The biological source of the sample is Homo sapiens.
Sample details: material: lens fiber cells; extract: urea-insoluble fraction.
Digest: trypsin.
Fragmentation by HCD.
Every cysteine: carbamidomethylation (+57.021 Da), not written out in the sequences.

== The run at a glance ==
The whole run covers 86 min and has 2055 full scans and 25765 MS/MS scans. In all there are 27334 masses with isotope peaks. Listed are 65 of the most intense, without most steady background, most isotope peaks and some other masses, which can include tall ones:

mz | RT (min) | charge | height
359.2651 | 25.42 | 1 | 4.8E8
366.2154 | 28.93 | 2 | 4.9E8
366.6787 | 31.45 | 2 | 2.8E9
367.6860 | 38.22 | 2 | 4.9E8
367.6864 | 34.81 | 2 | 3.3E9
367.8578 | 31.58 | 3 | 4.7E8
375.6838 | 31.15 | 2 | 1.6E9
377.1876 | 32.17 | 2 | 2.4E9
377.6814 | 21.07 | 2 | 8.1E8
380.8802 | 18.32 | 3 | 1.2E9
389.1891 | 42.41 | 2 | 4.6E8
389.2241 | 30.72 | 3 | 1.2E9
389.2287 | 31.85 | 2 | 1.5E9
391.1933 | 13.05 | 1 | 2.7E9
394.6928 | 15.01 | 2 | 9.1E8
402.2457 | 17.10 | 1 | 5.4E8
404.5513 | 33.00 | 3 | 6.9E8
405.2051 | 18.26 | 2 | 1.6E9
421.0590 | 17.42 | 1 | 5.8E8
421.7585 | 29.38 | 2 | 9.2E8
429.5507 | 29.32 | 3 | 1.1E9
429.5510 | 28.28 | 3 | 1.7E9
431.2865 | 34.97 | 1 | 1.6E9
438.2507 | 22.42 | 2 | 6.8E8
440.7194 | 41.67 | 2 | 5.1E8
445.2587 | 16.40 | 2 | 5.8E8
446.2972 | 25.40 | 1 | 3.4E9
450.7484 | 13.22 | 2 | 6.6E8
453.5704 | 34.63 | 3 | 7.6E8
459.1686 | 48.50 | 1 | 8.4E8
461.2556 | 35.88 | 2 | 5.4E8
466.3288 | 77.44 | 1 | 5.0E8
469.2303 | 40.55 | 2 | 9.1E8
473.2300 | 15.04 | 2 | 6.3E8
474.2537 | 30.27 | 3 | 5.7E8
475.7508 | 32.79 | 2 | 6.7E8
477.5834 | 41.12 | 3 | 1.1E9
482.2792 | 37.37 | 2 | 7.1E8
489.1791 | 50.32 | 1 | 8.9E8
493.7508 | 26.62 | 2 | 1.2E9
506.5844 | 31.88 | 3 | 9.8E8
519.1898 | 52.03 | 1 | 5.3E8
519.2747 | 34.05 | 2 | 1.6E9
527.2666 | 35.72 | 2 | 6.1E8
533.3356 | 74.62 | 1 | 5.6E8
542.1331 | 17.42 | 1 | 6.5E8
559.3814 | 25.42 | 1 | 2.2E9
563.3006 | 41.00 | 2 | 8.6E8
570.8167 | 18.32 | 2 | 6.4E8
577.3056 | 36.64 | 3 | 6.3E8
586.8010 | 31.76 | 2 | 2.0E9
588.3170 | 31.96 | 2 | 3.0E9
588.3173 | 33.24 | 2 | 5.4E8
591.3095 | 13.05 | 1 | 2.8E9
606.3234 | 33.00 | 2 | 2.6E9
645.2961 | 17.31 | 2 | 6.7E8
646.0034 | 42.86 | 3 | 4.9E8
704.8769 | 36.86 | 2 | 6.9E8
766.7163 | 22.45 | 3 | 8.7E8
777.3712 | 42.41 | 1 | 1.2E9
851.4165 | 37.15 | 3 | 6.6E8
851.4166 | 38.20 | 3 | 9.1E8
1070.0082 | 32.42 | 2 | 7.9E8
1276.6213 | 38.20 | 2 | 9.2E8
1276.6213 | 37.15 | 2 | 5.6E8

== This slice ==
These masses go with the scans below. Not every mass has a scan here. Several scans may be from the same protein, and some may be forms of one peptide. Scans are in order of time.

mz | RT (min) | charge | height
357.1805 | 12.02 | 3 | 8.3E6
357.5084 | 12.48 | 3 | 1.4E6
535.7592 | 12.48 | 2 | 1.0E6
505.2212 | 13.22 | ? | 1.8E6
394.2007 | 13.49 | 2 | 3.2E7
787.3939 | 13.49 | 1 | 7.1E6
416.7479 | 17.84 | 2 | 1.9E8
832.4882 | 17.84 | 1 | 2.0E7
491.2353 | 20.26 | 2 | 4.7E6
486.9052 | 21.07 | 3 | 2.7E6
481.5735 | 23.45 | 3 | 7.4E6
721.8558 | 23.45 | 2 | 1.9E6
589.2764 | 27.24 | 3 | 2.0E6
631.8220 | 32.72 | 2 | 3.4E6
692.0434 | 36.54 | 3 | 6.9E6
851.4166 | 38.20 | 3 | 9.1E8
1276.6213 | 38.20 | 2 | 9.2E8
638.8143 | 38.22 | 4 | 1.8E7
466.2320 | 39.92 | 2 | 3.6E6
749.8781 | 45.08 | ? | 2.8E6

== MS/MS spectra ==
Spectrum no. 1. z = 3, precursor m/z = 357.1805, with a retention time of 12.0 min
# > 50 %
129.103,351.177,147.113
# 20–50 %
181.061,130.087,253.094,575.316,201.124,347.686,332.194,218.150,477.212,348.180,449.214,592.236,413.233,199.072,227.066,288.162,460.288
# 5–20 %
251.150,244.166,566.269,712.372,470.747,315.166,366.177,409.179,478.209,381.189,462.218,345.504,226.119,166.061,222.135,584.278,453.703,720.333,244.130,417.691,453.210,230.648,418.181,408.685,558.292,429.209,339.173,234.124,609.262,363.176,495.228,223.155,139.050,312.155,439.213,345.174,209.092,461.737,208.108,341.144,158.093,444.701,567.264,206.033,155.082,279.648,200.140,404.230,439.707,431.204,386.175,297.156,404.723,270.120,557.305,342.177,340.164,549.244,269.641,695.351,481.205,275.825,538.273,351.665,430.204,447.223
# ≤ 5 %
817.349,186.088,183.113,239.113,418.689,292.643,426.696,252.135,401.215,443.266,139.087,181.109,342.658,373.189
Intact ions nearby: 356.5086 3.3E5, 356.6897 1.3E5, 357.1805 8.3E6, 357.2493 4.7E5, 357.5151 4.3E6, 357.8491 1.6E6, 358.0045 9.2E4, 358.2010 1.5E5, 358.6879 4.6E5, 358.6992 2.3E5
Putative peptide: EDIHDKNAK, 0.99
From: Epithelial membrane protein 2 (EMP2, P54851)
Fragment assignments: 129.103 [y1-H2O] | 130.087 [y1-NH3] | 147.113 [y1] | 158.093 [int(NA-CO)] | 186.088 [int(NA)] | 200.140 [y2-H2O] | 201.124 [y2-NH3] | 218.150 [y2] | 222.135 [y4-NH3^2] | 223.155 [int(IH-CO)] | 227.066 [b2-H2O] | 230.648 [y4^2] | 244.130 [int(DK)] | 251.150 [int(IH)] | 253.094 [int(HD)] | 275.825 [y7^3] | 279.648 [y5-NH3^2] | 288.162 [y5^2] | 315.166 [y3-NH3] | 332.194 [y3] | 347.686 [y6-H2O^2] | 348.180 [y6-NH3^2] | 351.177 [precursor-H2O^3] | 366.177 [int(DIH)] | 381.189 [int(HDK)] | 404.230 [y7-H2O^2] | 404.723 [y7-NH3^2] | 413.233 [y7^2] | 417.691 [b7-H2O^2] | 418.181 [b7-NH3^2] | 426.696 [b7^2] | 429.209 [int(DKNA)] | 443.266 [y4-NH3] | 453.210 [b8-H2O^2] | 453.703 [b8-NH3^2] | 460.288 [y4] | 461.737 [y8-H2O^2] | 462.218 [b8^2] | 470.747 [y8^2] | 477.212 [b4-H2O] | 481.205 [int(DIHD)] | 495.228 [int(HDKN)] | 557.305 [y5-H2O] | 558.292 [y5-NH3] | 575.316 [y5] | 592.236 [b5-H2O] | 695.351 [y6-NH3] | 712.372 [y6] | 720.333 [b6-H2O]

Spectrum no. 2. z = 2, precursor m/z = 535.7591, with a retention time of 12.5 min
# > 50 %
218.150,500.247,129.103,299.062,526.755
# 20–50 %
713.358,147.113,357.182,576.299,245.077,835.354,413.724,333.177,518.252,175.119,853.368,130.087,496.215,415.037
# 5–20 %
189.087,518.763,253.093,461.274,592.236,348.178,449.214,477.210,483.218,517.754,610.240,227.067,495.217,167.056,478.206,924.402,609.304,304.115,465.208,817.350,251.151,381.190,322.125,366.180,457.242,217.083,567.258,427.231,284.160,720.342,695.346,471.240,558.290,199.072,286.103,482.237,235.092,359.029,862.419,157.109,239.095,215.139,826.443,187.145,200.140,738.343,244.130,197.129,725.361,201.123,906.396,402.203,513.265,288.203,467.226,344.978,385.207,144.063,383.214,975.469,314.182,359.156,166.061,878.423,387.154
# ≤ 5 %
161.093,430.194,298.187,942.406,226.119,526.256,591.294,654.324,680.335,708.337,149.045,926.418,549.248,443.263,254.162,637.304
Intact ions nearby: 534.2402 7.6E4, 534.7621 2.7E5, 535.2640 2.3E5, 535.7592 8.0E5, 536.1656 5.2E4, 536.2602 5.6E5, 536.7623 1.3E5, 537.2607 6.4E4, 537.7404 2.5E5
Compared with scan 1, this peptide measures about 0.98 Da heavier. The peaks in common include that scan's y1 and y2. Shifted by that mass, divided by the ion's charge: scan 1's y3 to 333.177, y4 to 461.274, y5 to 576.299, y6 to 713.358, y7^2 to 413.724.
Putative peptide: EDIHDKN[+0.9840]AK, 0.99
From: Epithelial membrane protein 2 (EMP2, P54851)
Fragment assignments: 129.103 [y1-H2O] | 130.087 [y1-NH3] | 147.113 [y1] | 200.140 [y2-H2O] | 201.123 [y2-NH3] | 217.083 [a2] | 218.150 [y2] | 227.067 [b2-H2O] | 244.130 [int(DK)] | 245.077 [b2] | 251.151 [int(IH)] | 253.093 [int(HD)] | 333.177 [y3] | 348.178 [y6-H2O^2] | 357.182 [y6^2] | 359.156 [int(DKN[+0.9840])] | 366.180 [int(DIH)] | 381.190 [int(HDK)] | 413.724 [y7^2] | 430.194 [int(DKN[+0.9840]A)] | 443.263 [y4-H2O] | 461.274 [y4] | 467.226 [a4] | 471.240 [y8^2] | 477.210 [b4-H2O] | 495.217 [b4] | 496.215 [int(HDKN[+0.9840])] | 526.755 [precursor-H2O^2] | 558.290 [y5-H2O] | 576.299 [y5] | 592.236 [b5-H2O] | 695.346 [y6-H2O] | 713.358 [y6] | 738.343 [b6] | 826.443 [y7] | 835.354 [b7-H2O] | 853.368 [b7] | 906.396 [b8-H2O] | 924.402 [b8]

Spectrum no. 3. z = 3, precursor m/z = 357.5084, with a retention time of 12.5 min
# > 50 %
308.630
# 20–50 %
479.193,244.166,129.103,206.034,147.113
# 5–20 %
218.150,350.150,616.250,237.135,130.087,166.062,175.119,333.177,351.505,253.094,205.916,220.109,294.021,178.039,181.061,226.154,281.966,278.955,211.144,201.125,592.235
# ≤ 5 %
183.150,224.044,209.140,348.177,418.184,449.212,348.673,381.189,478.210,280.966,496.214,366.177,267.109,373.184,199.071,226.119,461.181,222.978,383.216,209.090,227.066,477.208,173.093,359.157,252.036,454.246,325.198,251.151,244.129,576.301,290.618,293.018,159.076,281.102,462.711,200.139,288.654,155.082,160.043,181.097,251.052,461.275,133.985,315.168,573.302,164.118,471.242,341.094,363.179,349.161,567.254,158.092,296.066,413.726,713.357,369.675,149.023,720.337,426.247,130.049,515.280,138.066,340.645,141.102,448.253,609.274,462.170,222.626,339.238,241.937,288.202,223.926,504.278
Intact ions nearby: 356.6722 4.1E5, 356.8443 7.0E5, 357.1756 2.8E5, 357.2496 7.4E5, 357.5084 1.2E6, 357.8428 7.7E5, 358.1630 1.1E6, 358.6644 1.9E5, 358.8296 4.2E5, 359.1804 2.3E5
Same neutral mass as scan 2, in a different charge state and at about the same time. Shared peaks include that scan's y1, y2, y3, y4, y5, y6, y7^2 and y8^2.
Putative peptide: EDIHDKN[+0.9840]AK, 0.99
From: Epithelial membrane protein 2 (EMP2, P54851)
Fragment assignments: 129.103 [y1-H2O] | 130.087 [y1-NH3] | 147.113 [y1] | 200.139 [y2-H2O] | 201.125 [y2-NH3] | 218.150 [y2] | 222.626 [y4-NH3^2] | 227.066 [b2-H2O] | 288.654 [y5^2] | 315.168 [y3-H2O] | 333.177 [y3] | 348.177 [y6-H2O^2] | 348.673 [y6-NH3^2] | 351.505 [precursor-H2O^3] | 369.675 [b6^2] | 413.726 [y7^2] | 418.184 [b7-H2O^2] | 461.275 [y4] | 462.711 [b8^2] | 471.242 [y8^2] | 477.208 [b4-H2O] | 576.301 [y5] | 592.235 [b5-H2O] | 713.357 [y6] | 720.337 [b6-H2O]

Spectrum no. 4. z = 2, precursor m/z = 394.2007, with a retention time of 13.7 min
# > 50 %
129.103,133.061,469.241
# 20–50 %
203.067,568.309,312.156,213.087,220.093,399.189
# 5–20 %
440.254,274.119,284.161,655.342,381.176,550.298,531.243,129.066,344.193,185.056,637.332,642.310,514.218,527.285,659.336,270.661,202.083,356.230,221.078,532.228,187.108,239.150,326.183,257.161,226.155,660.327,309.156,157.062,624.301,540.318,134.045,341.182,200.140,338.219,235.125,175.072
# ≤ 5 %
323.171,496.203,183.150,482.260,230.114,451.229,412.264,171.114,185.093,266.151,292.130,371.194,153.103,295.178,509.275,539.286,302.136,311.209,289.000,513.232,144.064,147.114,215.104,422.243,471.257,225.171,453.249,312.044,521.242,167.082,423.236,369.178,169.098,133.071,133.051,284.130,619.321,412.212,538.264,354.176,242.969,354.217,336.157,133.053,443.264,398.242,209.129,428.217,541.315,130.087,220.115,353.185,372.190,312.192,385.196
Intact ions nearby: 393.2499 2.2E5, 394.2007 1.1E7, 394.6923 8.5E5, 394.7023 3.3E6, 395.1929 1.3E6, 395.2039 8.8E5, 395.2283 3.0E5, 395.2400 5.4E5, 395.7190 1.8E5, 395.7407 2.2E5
Putative peptide: GAKPDVSN, 0.98
From: Lens fiber major intrinsic protein (MIP, P30301)
Fragment assignments: 129.066 [b2] | 133.061 [y1] | 169.098 [b4-NH3^2] | 185.093 [int(PD-CO)] | 187.108 [int(VS)] | 200.140 [int(AK)] | 202.083 [y2-H2O] | 203.067 [y2-NH3] | 213.087 [int(PD)] | 215.104 [int(DV)] | 220.093 [y2] | 226.155 [int(KP)] | 235.125 [b5^2] | 239.150 [b3-H2O] | 257.161 [b3] | 302.136 [y3-NH3] | 312.156 [int(PDV)] | 341.182 [int(KPD)] | 354.217 [b4] | 385.196 [precursor-H2O^2] | 399.189 [int(PDVS)] | 440.254 [int(KPDV)] | 451.229 [b5-H2O] | 469.241 [b5] | 513.232 [y5-H2O] | 514.218 [y5-NH3] | 531.243 [y5] | 540.318 [a6] | 550.298 [b6-H2O] | 568.309 [b6] | 637.332 [b7-H2O] | 642.310 [y6-NH3] | 655.342 [b7] | 659.336 [y6]

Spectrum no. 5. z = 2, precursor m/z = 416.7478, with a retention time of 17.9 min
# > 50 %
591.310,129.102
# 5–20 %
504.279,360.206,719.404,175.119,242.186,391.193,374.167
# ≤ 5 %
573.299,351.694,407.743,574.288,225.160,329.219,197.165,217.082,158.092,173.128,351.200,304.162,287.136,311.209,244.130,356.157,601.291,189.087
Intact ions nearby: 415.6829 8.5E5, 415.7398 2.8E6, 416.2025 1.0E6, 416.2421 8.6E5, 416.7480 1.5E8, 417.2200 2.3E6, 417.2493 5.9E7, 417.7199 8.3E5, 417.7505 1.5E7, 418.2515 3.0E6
Putative peptide: LKSISER, 0.99
From: Lens fiber major intrinsic protein (MIP, P30301)
Fragment assignments: 158.092 [y1-NH3] | 175.119 [y1] | 189.087 [int(SE-CO)] | 217.082 [int(SE)] | 225.160 [b2-NH3] | 242.186 [b2] | 244.130 [y4-NH3^2] | 287.136 [y2-NH3] | 304.162 [y2] | 311.209 [b3-H2O] | 329.219 [b3] | 351.200 [y6-H2O^2] | 351.694 [y6-NH3^2] | 360.206 [y6^2] | 374.167 [y3-NH3] | 391.193 [y3] | 407.743 [precursor-H2O^2] | 504.279 [y4] | 573.299 [y5-H2O] | 574.288 [y5-NH3] | 591.310 [y5] | 719.404 [y6]

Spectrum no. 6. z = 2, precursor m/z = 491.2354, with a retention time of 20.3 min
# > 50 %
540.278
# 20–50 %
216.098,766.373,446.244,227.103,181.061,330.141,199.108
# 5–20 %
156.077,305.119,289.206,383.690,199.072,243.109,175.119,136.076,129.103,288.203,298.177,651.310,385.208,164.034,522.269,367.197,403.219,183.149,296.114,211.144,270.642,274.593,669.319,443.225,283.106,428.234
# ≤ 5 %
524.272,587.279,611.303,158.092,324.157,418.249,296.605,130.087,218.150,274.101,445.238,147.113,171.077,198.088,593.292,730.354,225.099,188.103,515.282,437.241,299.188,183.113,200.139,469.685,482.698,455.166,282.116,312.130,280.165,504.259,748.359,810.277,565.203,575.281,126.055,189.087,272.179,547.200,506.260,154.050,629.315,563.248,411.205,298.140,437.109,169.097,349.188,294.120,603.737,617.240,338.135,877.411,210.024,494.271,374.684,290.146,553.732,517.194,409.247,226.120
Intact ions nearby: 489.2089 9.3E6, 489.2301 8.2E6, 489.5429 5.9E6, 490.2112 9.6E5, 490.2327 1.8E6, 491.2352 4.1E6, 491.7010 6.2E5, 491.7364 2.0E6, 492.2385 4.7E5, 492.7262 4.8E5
Putative peptide: SQPEPLSSH, 0.99
From: Transmembrane protein 114 (TMEM114, B3SHH9)
Fragment assignments: 156.077 [y1] | 183.149 [int(PL-CO)] | 188.103 [a2] | 198.088 [b2-H2O] | 199.072 [b2-NH3] | 199.108 [int(PE-CO)] | 211.144 [int(PL)] | 216.098 [b2] | 225.099 [y2-H2O] | 226.120 [int(QP)] | 227.103 [int(PE)] | 243.109 [y2] | 270.642 [y5^2] | 280.165 [int(PLS-H2O)] | 298.177 [int(PLS)] | 312.130 [y3-H2O] | 324.157 [int(PEP)] | 330.141 [y3] | 374.684 [y7-H2O^2] | 383.690 [y7^2] | 385.208 [int(PLSS)] | 437.241 [int(PEPL)] | 443.225 [y4] | 522.269 [y5-H2O] | 524.272 [int(PEPLS)] | 540.278 [y5] | 611.303 [int(PEPLSS)] | 651.310 [y6-H2O] | 669.319 [y6] | 748.359 [y7-H2O] | 766.373 [y7] | 877.411 [y8-NH3]

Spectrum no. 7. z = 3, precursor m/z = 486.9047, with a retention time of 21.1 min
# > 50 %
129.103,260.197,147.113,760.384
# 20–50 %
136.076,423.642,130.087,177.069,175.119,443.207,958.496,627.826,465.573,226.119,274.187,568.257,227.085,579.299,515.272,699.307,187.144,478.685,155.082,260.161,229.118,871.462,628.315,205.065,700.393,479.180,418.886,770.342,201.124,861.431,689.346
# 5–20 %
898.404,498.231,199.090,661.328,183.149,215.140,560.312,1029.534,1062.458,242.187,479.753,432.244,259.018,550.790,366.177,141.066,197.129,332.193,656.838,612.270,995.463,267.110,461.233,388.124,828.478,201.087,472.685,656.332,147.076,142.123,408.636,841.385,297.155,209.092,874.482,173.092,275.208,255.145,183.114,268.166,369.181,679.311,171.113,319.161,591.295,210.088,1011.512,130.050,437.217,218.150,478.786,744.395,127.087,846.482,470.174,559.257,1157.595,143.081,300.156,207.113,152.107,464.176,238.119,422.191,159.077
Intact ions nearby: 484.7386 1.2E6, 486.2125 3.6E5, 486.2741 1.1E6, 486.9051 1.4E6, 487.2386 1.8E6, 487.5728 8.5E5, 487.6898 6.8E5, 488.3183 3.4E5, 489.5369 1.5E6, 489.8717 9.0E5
Putative peptide: M[+15.9949]GPGAASGGERPN[+0.9840]LK, 0.95
From: Ras-related protein Rab-1B (RAB1B, Q9H0U4) (or a close relative)
Fragment assignments: 129.103 [y1-H2O] | 130.087 [y1-NH3] | 141.066 [b2-CH4SO] | 147.113 [y1] | 177.069 [a2] | 205.065 [b2] | 226.119 [int(PGA)] | 238.119 [b3-CH4SO] | 242.187 [y2-H2O] | 260.197 [y2] | 297.155 [int(PGAA)] | 366.177 [b5-CH4SO] | 418.886 [y13^3] | 437.217 [b6-CH4SO] | 465.573 [precursor-CH4SO^3] | 479.753 [y9^2] | 498.231 [int(ERPN[+0.9840])] | 515.272 [y10^2] | 550.790 [y11^2] | 579.299 [y12^2] | 627.826 [y13^2] | 656.332 [y14^2] | 656.838 [y14^2+i] | 871.462 [y8] | 958.496 [y9] | 1029.534 [y10] | 1157.595 [y12]

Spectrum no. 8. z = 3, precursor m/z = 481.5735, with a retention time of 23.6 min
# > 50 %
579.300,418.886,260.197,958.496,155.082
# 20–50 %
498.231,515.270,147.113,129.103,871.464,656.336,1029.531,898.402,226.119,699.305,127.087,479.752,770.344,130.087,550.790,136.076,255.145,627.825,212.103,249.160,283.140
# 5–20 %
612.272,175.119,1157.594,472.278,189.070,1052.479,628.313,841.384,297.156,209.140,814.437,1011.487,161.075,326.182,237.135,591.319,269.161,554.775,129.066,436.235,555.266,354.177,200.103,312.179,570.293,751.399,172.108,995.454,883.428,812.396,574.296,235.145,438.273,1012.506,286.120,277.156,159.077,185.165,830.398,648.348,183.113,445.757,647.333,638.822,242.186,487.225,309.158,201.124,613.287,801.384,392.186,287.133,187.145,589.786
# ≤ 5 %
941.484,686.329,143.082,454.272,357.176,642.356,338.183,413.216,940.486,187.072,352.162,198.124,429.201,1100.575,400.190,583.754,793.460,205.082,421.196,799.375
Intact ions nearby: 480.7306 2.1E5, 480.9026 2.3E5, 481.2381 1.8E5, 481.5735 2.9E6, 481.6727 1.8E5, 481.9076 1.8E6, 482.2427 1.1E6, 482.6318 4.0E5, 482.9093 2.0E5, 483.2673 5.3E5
Compared with scan 7, the neutral mass is about 15.99 Da lighter. The peaks in common include that scan's y10, y10^2, y11^2, y12, y12^2, y13^2, y13^3 and y14^2. Moved by the same mass: scan 7's b2 to 189.070.
Putative peptide: MGPGAASGGERPN[+0.9840]LK, 0.98
From: Ras-related protein Rab-1B (RAB1B, Q9H0U4) (or a close relative)
Fragment assignments: 127.087 [int(GP-CO)] | 129.066 [int(GA)] | 129.103 [y1-H2O] | 130.087 [y1-NH3] | 143.082 [int(AA)] | 147.113 [y1] | 155.082 [int(GP)] | 159.077 [int(AS)] | 161.075 [a2] | 187.072 [int(GE)] | 189.070 [b2] | 200.103 [int(GAA)] | 212.103 [int(GPG)] | 226.119 [int(PGA)] | 242.186 [y2-H2O] | 260.197 [y2] | 283.140 [int(GPGA)] | 286.120 [b3] | 287.133 [int(GAAS)] | 297.156 [int(PGAA)] | 418.886 [y13^3] | 436.235 [y8^2] | 472.278 [y4] | 479.752 [y9^2] | 498.231 [int(ERPN[+0.9840])] | 515.270 [y10^2] | 550.790 [y11^2] | 570.293 [y12-H2O^2] | 579.300 [y12^2] | 583.754 [b13-NH3^2] | 627.825 [y13^2] | 647.333 [y14-H2O^2] | 656.336 [y14^2] | 814.437 [y7] | 871.464 [y8] | 940.486 [y9-H2O] | 941.484 [y9-H2O+i] | 958.496 [y9] | 1012.506 [y10-NH3] | 1029.531 [y10] | 1100.575 [y11] | 1157.594 [y12]

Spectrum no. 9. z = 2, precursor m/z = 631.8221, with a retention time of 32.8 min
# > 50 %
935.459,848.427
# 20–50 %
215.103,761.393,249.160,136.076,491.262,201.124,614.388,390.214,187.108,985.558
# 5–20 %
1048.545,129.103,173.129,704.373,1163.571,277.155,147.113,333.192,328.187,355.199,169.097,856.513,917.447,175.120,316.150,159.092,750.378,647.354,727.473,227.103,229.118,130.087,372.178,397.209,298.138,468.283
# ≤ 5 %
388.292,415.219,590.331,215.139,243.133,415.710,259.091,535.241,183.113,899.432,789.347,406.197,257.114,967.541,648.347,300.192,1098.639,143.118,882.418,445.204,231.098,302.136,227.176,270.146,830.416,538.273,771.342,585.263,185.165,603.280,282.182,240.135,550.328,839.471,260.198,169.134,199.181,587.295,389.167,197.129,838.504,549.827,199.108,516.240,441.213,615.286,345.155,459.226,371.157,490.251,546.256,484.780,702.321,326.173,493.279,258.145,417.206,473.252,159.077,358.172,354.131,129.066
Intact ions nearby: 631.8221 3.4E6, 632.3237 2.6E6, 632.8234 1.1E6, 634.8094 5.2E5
Putative peptide: VDISSGGGVTGWK, 0.99
From: Ras-related protein Rab-10 (RAB10, P61026)
Fragment assignments: 129.103 [y1-H2O] | 130.087 [y1-NH3] | 147.113 [y1] | 159.077 [int(TG)] | 159.092 [imm. W] | 173.129 [int(IS-CO)] | 183.113 [int(IS-H2O)] | 187.108 [a2] | 201.124 [int(IS)] | 215.103 [b2] | 229.118 [int(DI)] | 240.135 [int(GVT-H2O)] | 258.145 [int(GVT)] | 298.138 [int(DIS-H2O)] | 300.192 [a3] | 316.150 [int(DIS)] | 328.187 [b3] | 333.192 [y2] | 345.155 [int(TGW)] | 390.214 [y3] | 397.209 [b4-H2O] | 415.219 [b4] | 415.710 [y9-H2O^2] | 459.226 [y10-H2O^2] | 473.252 [y4-H2O] | 491.262 [y4] | 590.331 [y5] | 647.354 [y6] | 704.373 [y7] | 761.393 [y8] | 830.416 [y9-H2O] | 848.427 [y9] | 917.447 [y10-H2O] | 935.459 [y10] | 1048.545 [y11] | 1163.571 [y12]

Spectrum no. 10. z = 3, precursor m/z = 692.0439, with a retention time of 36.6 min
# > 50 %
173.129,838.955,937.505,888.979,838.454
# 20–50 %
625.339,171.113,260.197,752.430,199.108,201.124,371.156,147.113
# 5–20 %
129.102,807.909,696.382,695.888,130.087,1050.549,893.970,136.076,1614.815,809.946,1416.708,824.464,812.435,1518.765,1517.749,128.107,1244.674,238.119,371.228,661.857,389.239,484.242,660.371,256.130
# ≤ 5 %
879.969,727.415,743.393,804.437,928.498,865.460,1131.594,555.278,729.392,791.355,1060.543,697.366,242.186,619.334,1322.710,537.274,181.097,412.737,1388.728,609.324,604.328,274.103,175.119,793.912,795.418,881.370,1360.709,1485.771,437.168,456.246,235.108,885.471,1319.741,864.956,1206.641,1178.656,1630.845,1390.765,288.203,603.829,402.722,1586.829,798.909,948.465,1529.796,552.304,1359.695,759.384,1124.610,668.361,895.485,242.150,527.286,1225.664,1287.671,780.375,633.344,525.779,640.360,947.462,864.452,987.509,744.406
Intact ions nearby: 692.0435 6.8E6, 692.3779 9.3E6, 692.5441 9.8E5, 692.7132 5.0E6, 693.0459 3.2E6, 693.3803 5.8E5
Putative peptide: TVPTGDLALRPGTVSGYEIK, 0.99
From: Periaxin (PRX, Q9BXM0)
Fragment assignments: 129.102 [y1-H2O] | 130.087 [y1-NH3] | 136.076 [imm. Y] | 147.113 [y1] | 171.113 [int(PT-CO)] | 173.129 [a2] | 181.097 [int(PT-H2O)] | 199.108 [int(PT)] | 201.124 [b2] | 238.119 [int(PTG-H2O)] | 242.186 [y2-H2O] | 256.130 [int(PTG)] | 260.197 [y2] | 274.103 [int(TGD)] | 371.156 [int(PTGD)] | 371.228 [y3-H2O] | 389.239 [y3] | 437.168 [int(SGYE)] | 456.246 [b5] | 484.242 [int(PTGDL)] | 525.779 [y10^2] | 552.304 [y4] | 555.278 [int(PTGDLA)] | 603.829 [y11^2] | 604.328 [y11^2+i] | 609.324 [y5] | 625.339 [y18^3] | 640.360 [b13^2] | 660.371 [y12^2] | 695.888 [y13^2] | 752.430 [y14^2] | 795.418 [y7] | 809.946 [y15^2] | 838.454 [y16^2] | 838.955 [y16^2+i] | 879.969 [y17-H2O^2] | 888.979 [y17^2] | 928.498 [y18-H2O^2] | 937.505 [y18^2] | 1050.549 [y10] | 1178.656 [b12] | 1206.641 [y11] | 1319.741 [y12] | 1390.765 [y13]

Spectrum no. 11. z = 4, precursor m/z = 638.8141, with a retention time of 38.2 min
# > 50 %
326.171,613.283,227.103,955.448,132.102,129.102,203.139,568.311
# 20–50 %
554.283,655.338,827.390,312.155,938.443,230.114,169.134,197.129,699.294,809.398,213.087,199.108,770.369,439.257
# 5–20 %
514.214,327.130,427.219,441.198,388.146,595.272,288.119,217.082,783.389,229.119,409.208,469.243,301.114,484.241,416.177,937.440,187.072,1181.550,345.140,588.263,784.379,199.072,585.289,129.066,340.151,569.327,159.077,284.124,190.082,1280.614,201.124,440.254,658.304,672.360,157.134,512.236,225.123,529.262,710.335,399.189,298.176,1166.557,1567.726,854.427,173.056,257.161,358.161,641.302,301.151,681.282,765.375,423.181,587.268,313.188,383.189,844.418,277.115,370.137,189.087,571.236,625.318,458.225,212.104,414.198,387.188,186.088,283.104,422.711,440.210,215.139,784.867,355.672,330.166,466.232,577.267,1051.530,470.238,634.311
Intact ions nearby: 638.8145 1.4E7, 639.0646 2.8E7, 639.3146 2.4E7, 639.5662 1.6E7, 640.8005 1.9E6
Compared with scan 4, the neutral mass is about 1764.84 Da heavier. Recurring here: scan 4's b2, b3, b5, b6 and b7.
Putative peptide: GAKPDVSN[+0.9840]GQPEVTGEPVELN[+0.9840]TQAL, 0.90 or GAKPDVSN[+0.9840]GQPEVTGEPVELNTQ[+0.9840]AL, 0.10
The doubt is over which residue is modified.
From: Lens fiber major intrinsic protein (MIP, P30301)
Fragment assignments, assuming the first: 129.066 [b2] | 132.102 [y1] | 203.139 [y2] | 257.161 [b3] | 284.124 [int(GEP)] | 288.119 [int(TGE)] | 301.114 [int(N[+0.9840]GQ)] | 301.151 [int(TQA)] | 312.155 [int(PDV)] | 313.188 [y3-H2O] | 326.171 [int(PEV)] | 327.130 [int(N[+0.9840]TQ-H2O)] | 330.166 [int(EVT)] | 340.151 [int(ELN[+0.9840]-H2O)] | 345.140 [int(N[+0.9840]TQ)] | 358.161 [int(ELN[+0.9840])] | 387.188 [int(EVTG)] | 388.146 [int(SN[+0.9840]GQ)] | 399.189 [int(PDVS)] | 414.198 [b9^2] | 416.177 [int(N[+0.9840]TQA)] | 427.219 [int(PEVT)] | 439.257 [int(PVEL)] | 440.254 [int(KPDV)] | 458.225 [int(LN[+0.9840]TQ)] | 469.243 [b5] | 484.241 [int(PEVTG)] | 514.214 [int(PDVSN[+0.9840])] | 529.262 [y5-H2O] | 554.283 [int(PVELN[+0.9840])] | 568.311 [b6] | 571.236 [int(PDVSN[+0.9840]G)] | 613.283 [int(PEVTGE)] | 634.311 [precursor-H2O^4] | 655.338 [b7] | 770.369 [b8] | 827.390 [b9] | 937.440 [b10-H2O] | 938.443 [b19-NH3^2] | 955.448 [b10] | 1166.557 [b23-H2O^2] | 1181.550 [b12] | 1280.614 [b13] | 1567.726 [b16]

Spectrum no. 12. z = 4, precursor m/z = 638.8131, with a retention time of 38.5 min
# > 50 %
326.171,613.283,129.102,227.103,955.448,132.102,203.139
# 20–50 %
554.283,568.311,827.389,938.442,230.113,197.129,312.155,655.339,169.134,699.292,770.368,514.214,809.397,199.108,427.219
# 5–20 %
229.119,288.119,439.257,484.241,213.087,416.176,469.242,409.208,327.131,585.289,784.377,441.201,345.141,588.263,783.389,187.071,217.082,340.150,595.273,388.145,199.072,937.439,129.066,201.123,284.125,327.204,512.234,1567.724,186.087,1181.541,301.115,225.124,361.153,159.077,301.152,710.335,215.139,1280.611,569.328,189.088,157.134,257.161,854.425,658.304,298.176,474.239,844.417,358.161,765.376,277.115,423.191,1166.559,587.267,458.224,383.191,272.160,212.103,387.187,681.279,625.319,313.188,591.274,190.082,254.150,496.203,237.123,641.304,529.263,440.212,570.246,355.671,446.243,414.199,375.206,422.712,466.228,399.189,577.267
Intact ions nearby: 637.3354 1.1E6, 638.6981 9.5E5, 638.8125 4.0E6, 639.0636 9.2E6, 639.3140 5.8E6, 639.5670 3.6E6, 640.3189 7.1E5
Same precursor as scan 11 and at about the same time. Shared peaks include that scan's b9, b9^2, b10, b12, b13, b16, y1 and y2.
Putative peptide: GAKPDVSN[+0.9840]GQPEVTGEPVELN[+0.9840]TQAL, 0.85 or GAKPDVSN[+0.9840]GQPEVTGEPVELNTQ[+0.9840]AL, 0.10
The doubt is over which residue is modified.
From: Lens fiber major intrinsic protein (MIP, P30301)
Fragment assignments, assuming the first: 129.066 [b2] | 132.102 [y1] | 203.139 [y2] | 257.161 [b3] | 284.125 [int(GEP)] | 288.119 [int(TGE)] | 301.115 [int(N[+0.9840]GQ)] | 301.152 [int(TQA)] | 312.155 [int(PDV)] | 313.188 [y3-H2O] | 326.171 [int(PEV)] | 327.131 [int(N[+0.9840]TQ-H2O)] | 340.150 [int(ELN[+0.9840]-H2O)] | 345.141 [int(N[+0.9840]TQ)] | 358.161 [int(ELN[+0.9840])] | 383.191 [int(GEPV)] | 387.187 [int(EVTG)] | 388.145 [int(SN[+0.9840]GQ)] | 399.189 [int(PDVS)] | 414.199 [b9^2] | 416.176 [int(N[+0.9840]TQA)] | 427.219 [int(PEVT)] | 439.257 [int(PVEL)] | 458.224 [int(LN[+0.9840]TQ)] | 469.242 [b5] | 484.241 [int(PEVTG)] | 514.214 [int(PDVSN[+0.9840])] | 529.263 [y5-H2O] | 554.283 [int(PVELN[+0.9840])] | 568.311 [b6] | 591.274 [b12^2] | 613.283 [int(PEVTGE)] | 655.339 [b7] | 770.368 [b8] | 827.389 [b9] | 937.439 [b10-H2O] | 938.442 [b19-NH3^2] | 955.448 [b10] | 1166.559 [b23-H2O^2] | 1181.541 [b12] | 1280.611 [b13] | 1567.724 [b16]

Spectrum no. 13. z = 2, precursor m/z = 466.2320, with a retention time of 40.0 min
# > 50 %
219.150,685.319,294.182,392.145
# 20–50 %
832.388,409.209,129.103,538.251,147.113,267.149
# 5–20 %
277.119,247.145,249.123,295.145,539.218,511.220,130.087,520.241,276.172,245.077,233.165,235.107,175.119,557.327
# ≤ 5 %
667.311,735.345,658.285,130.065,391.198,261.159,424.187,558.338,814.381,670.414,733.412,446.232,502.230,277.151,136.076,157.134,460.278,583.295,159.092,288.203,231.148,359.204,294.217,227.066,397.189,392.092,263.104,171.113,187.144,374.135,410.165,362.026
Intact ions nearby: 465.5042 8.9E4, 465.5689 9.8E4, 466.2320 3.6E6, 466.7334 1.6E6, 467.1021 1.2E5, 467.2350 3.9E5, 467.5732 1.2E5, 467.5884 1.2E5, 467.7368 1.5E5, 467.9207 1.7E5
Putative peptide: VFFEN[+0.9840]FK, 0.99
From: Periaxin (PRX, Q9BXM0)
Fragment assignments: 129.103 [y1-H2O] | 130.087 [y1-NH3] | 147.113 [y1] | 219.150 [a2] | 227.066 [int(EN[+0.9840]-H2O)] | 235.107 [int(N[+0.9840]F-CO)] | 245.077 [int(EN[+0.9840])] | 247.145 [b2] | 249.123 [int(FE-CO)] | 263.104 [int(N[+0.9840]F)] | 267.149 [int(FF-CO)] | 276.172 [y2-H2O] | 277.119 [int(FE)] | 294.182 [y2] | 295.145 [int(FF)] | 374.135 [int(FEN[+0.9840]-H2O)] | 391.198 [y3-H2O] | 392.145 [int(FEN[+0.9840])] | 409.209 [y3] | 424.187 [int(FFE)] | 520.241 [y4-H2O] | 538.251 [y4] | 539.218 [int(FFEN[+0.9840])] | 667.311 [y5-H2O] | 685.319 [y5] | 814.381 [y6-H2O] | 832.388 [y6]

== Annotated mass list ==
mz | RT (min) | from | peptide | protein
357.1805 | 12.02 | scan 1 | EDIHDKNAK | EMP2
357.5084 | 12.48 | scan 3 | EDIHDKN[+0.9840]AK | EMP2
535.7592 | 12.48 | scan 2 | EDIHDKN[+0.9840]AK | EMP2
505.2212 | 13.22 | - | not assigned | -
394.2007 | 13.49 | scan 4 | GAKPDVSN | MIP
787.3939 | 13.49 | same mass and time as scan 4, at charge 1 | GAKPDVSN | MIP
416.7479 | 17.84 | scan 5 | LKSISER | MIP
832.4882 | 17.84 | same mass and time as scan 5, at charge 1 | LKSISER | MIP
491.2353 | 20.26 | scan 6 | SQPEPLSSH | TMEM114
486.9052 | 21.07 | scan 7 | M[+15.9949]GPGAASGGERPN[+0.9840]LK | RAB1B (or a close relative)
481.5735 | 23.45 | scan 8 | MGPGAASGGERPN[+0.9840]LK | RAB1B (or a close relative)
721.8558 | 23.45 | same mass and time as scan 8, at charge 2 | MGPGAASGGERPN[+0.9840]LK | RAB1B (or a close relative)
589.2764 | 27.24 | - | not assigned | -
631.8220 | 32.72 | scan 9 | VDISSGGGVTGWK | RAB10
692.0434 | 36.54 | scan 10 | TVPTGDLALRPGTVSGYEIK | PRX
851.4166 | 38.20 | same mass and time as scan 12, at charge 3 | GAKPDVSN[+0.9840]GQPEVTGEPVELN[+0.9840]TQAL (site uncertain) | MIP
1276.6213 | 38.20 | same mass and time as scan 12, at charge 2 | GAKPDVSN[+0.9840]GQPEVTGEPVELN[+0.9840]TQAL (site uncertain) | MIP
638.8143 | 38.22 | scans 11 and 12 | GAKPDVSN[+0.9840]GQPEVTGEPVELN[+0.9840]TQAL (site uncertain) | MIP
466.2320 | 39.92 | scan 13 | VFFEN[+0.9840]FK | PRX
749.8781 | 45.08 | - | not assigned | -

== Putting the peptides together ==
- Scans 4, 5, 11 and 12: 3 peptides of Lens fiber major intrinsic protein (MIP, P30301). These scans cover residues 227-233 and 239-263 of its 263 residues.
- Scans 10 and 13: 2 peptides of Periaxin (PRX, Q9BXM0). These scans cover residues 70-76 and 99-118 of its 1461 residues.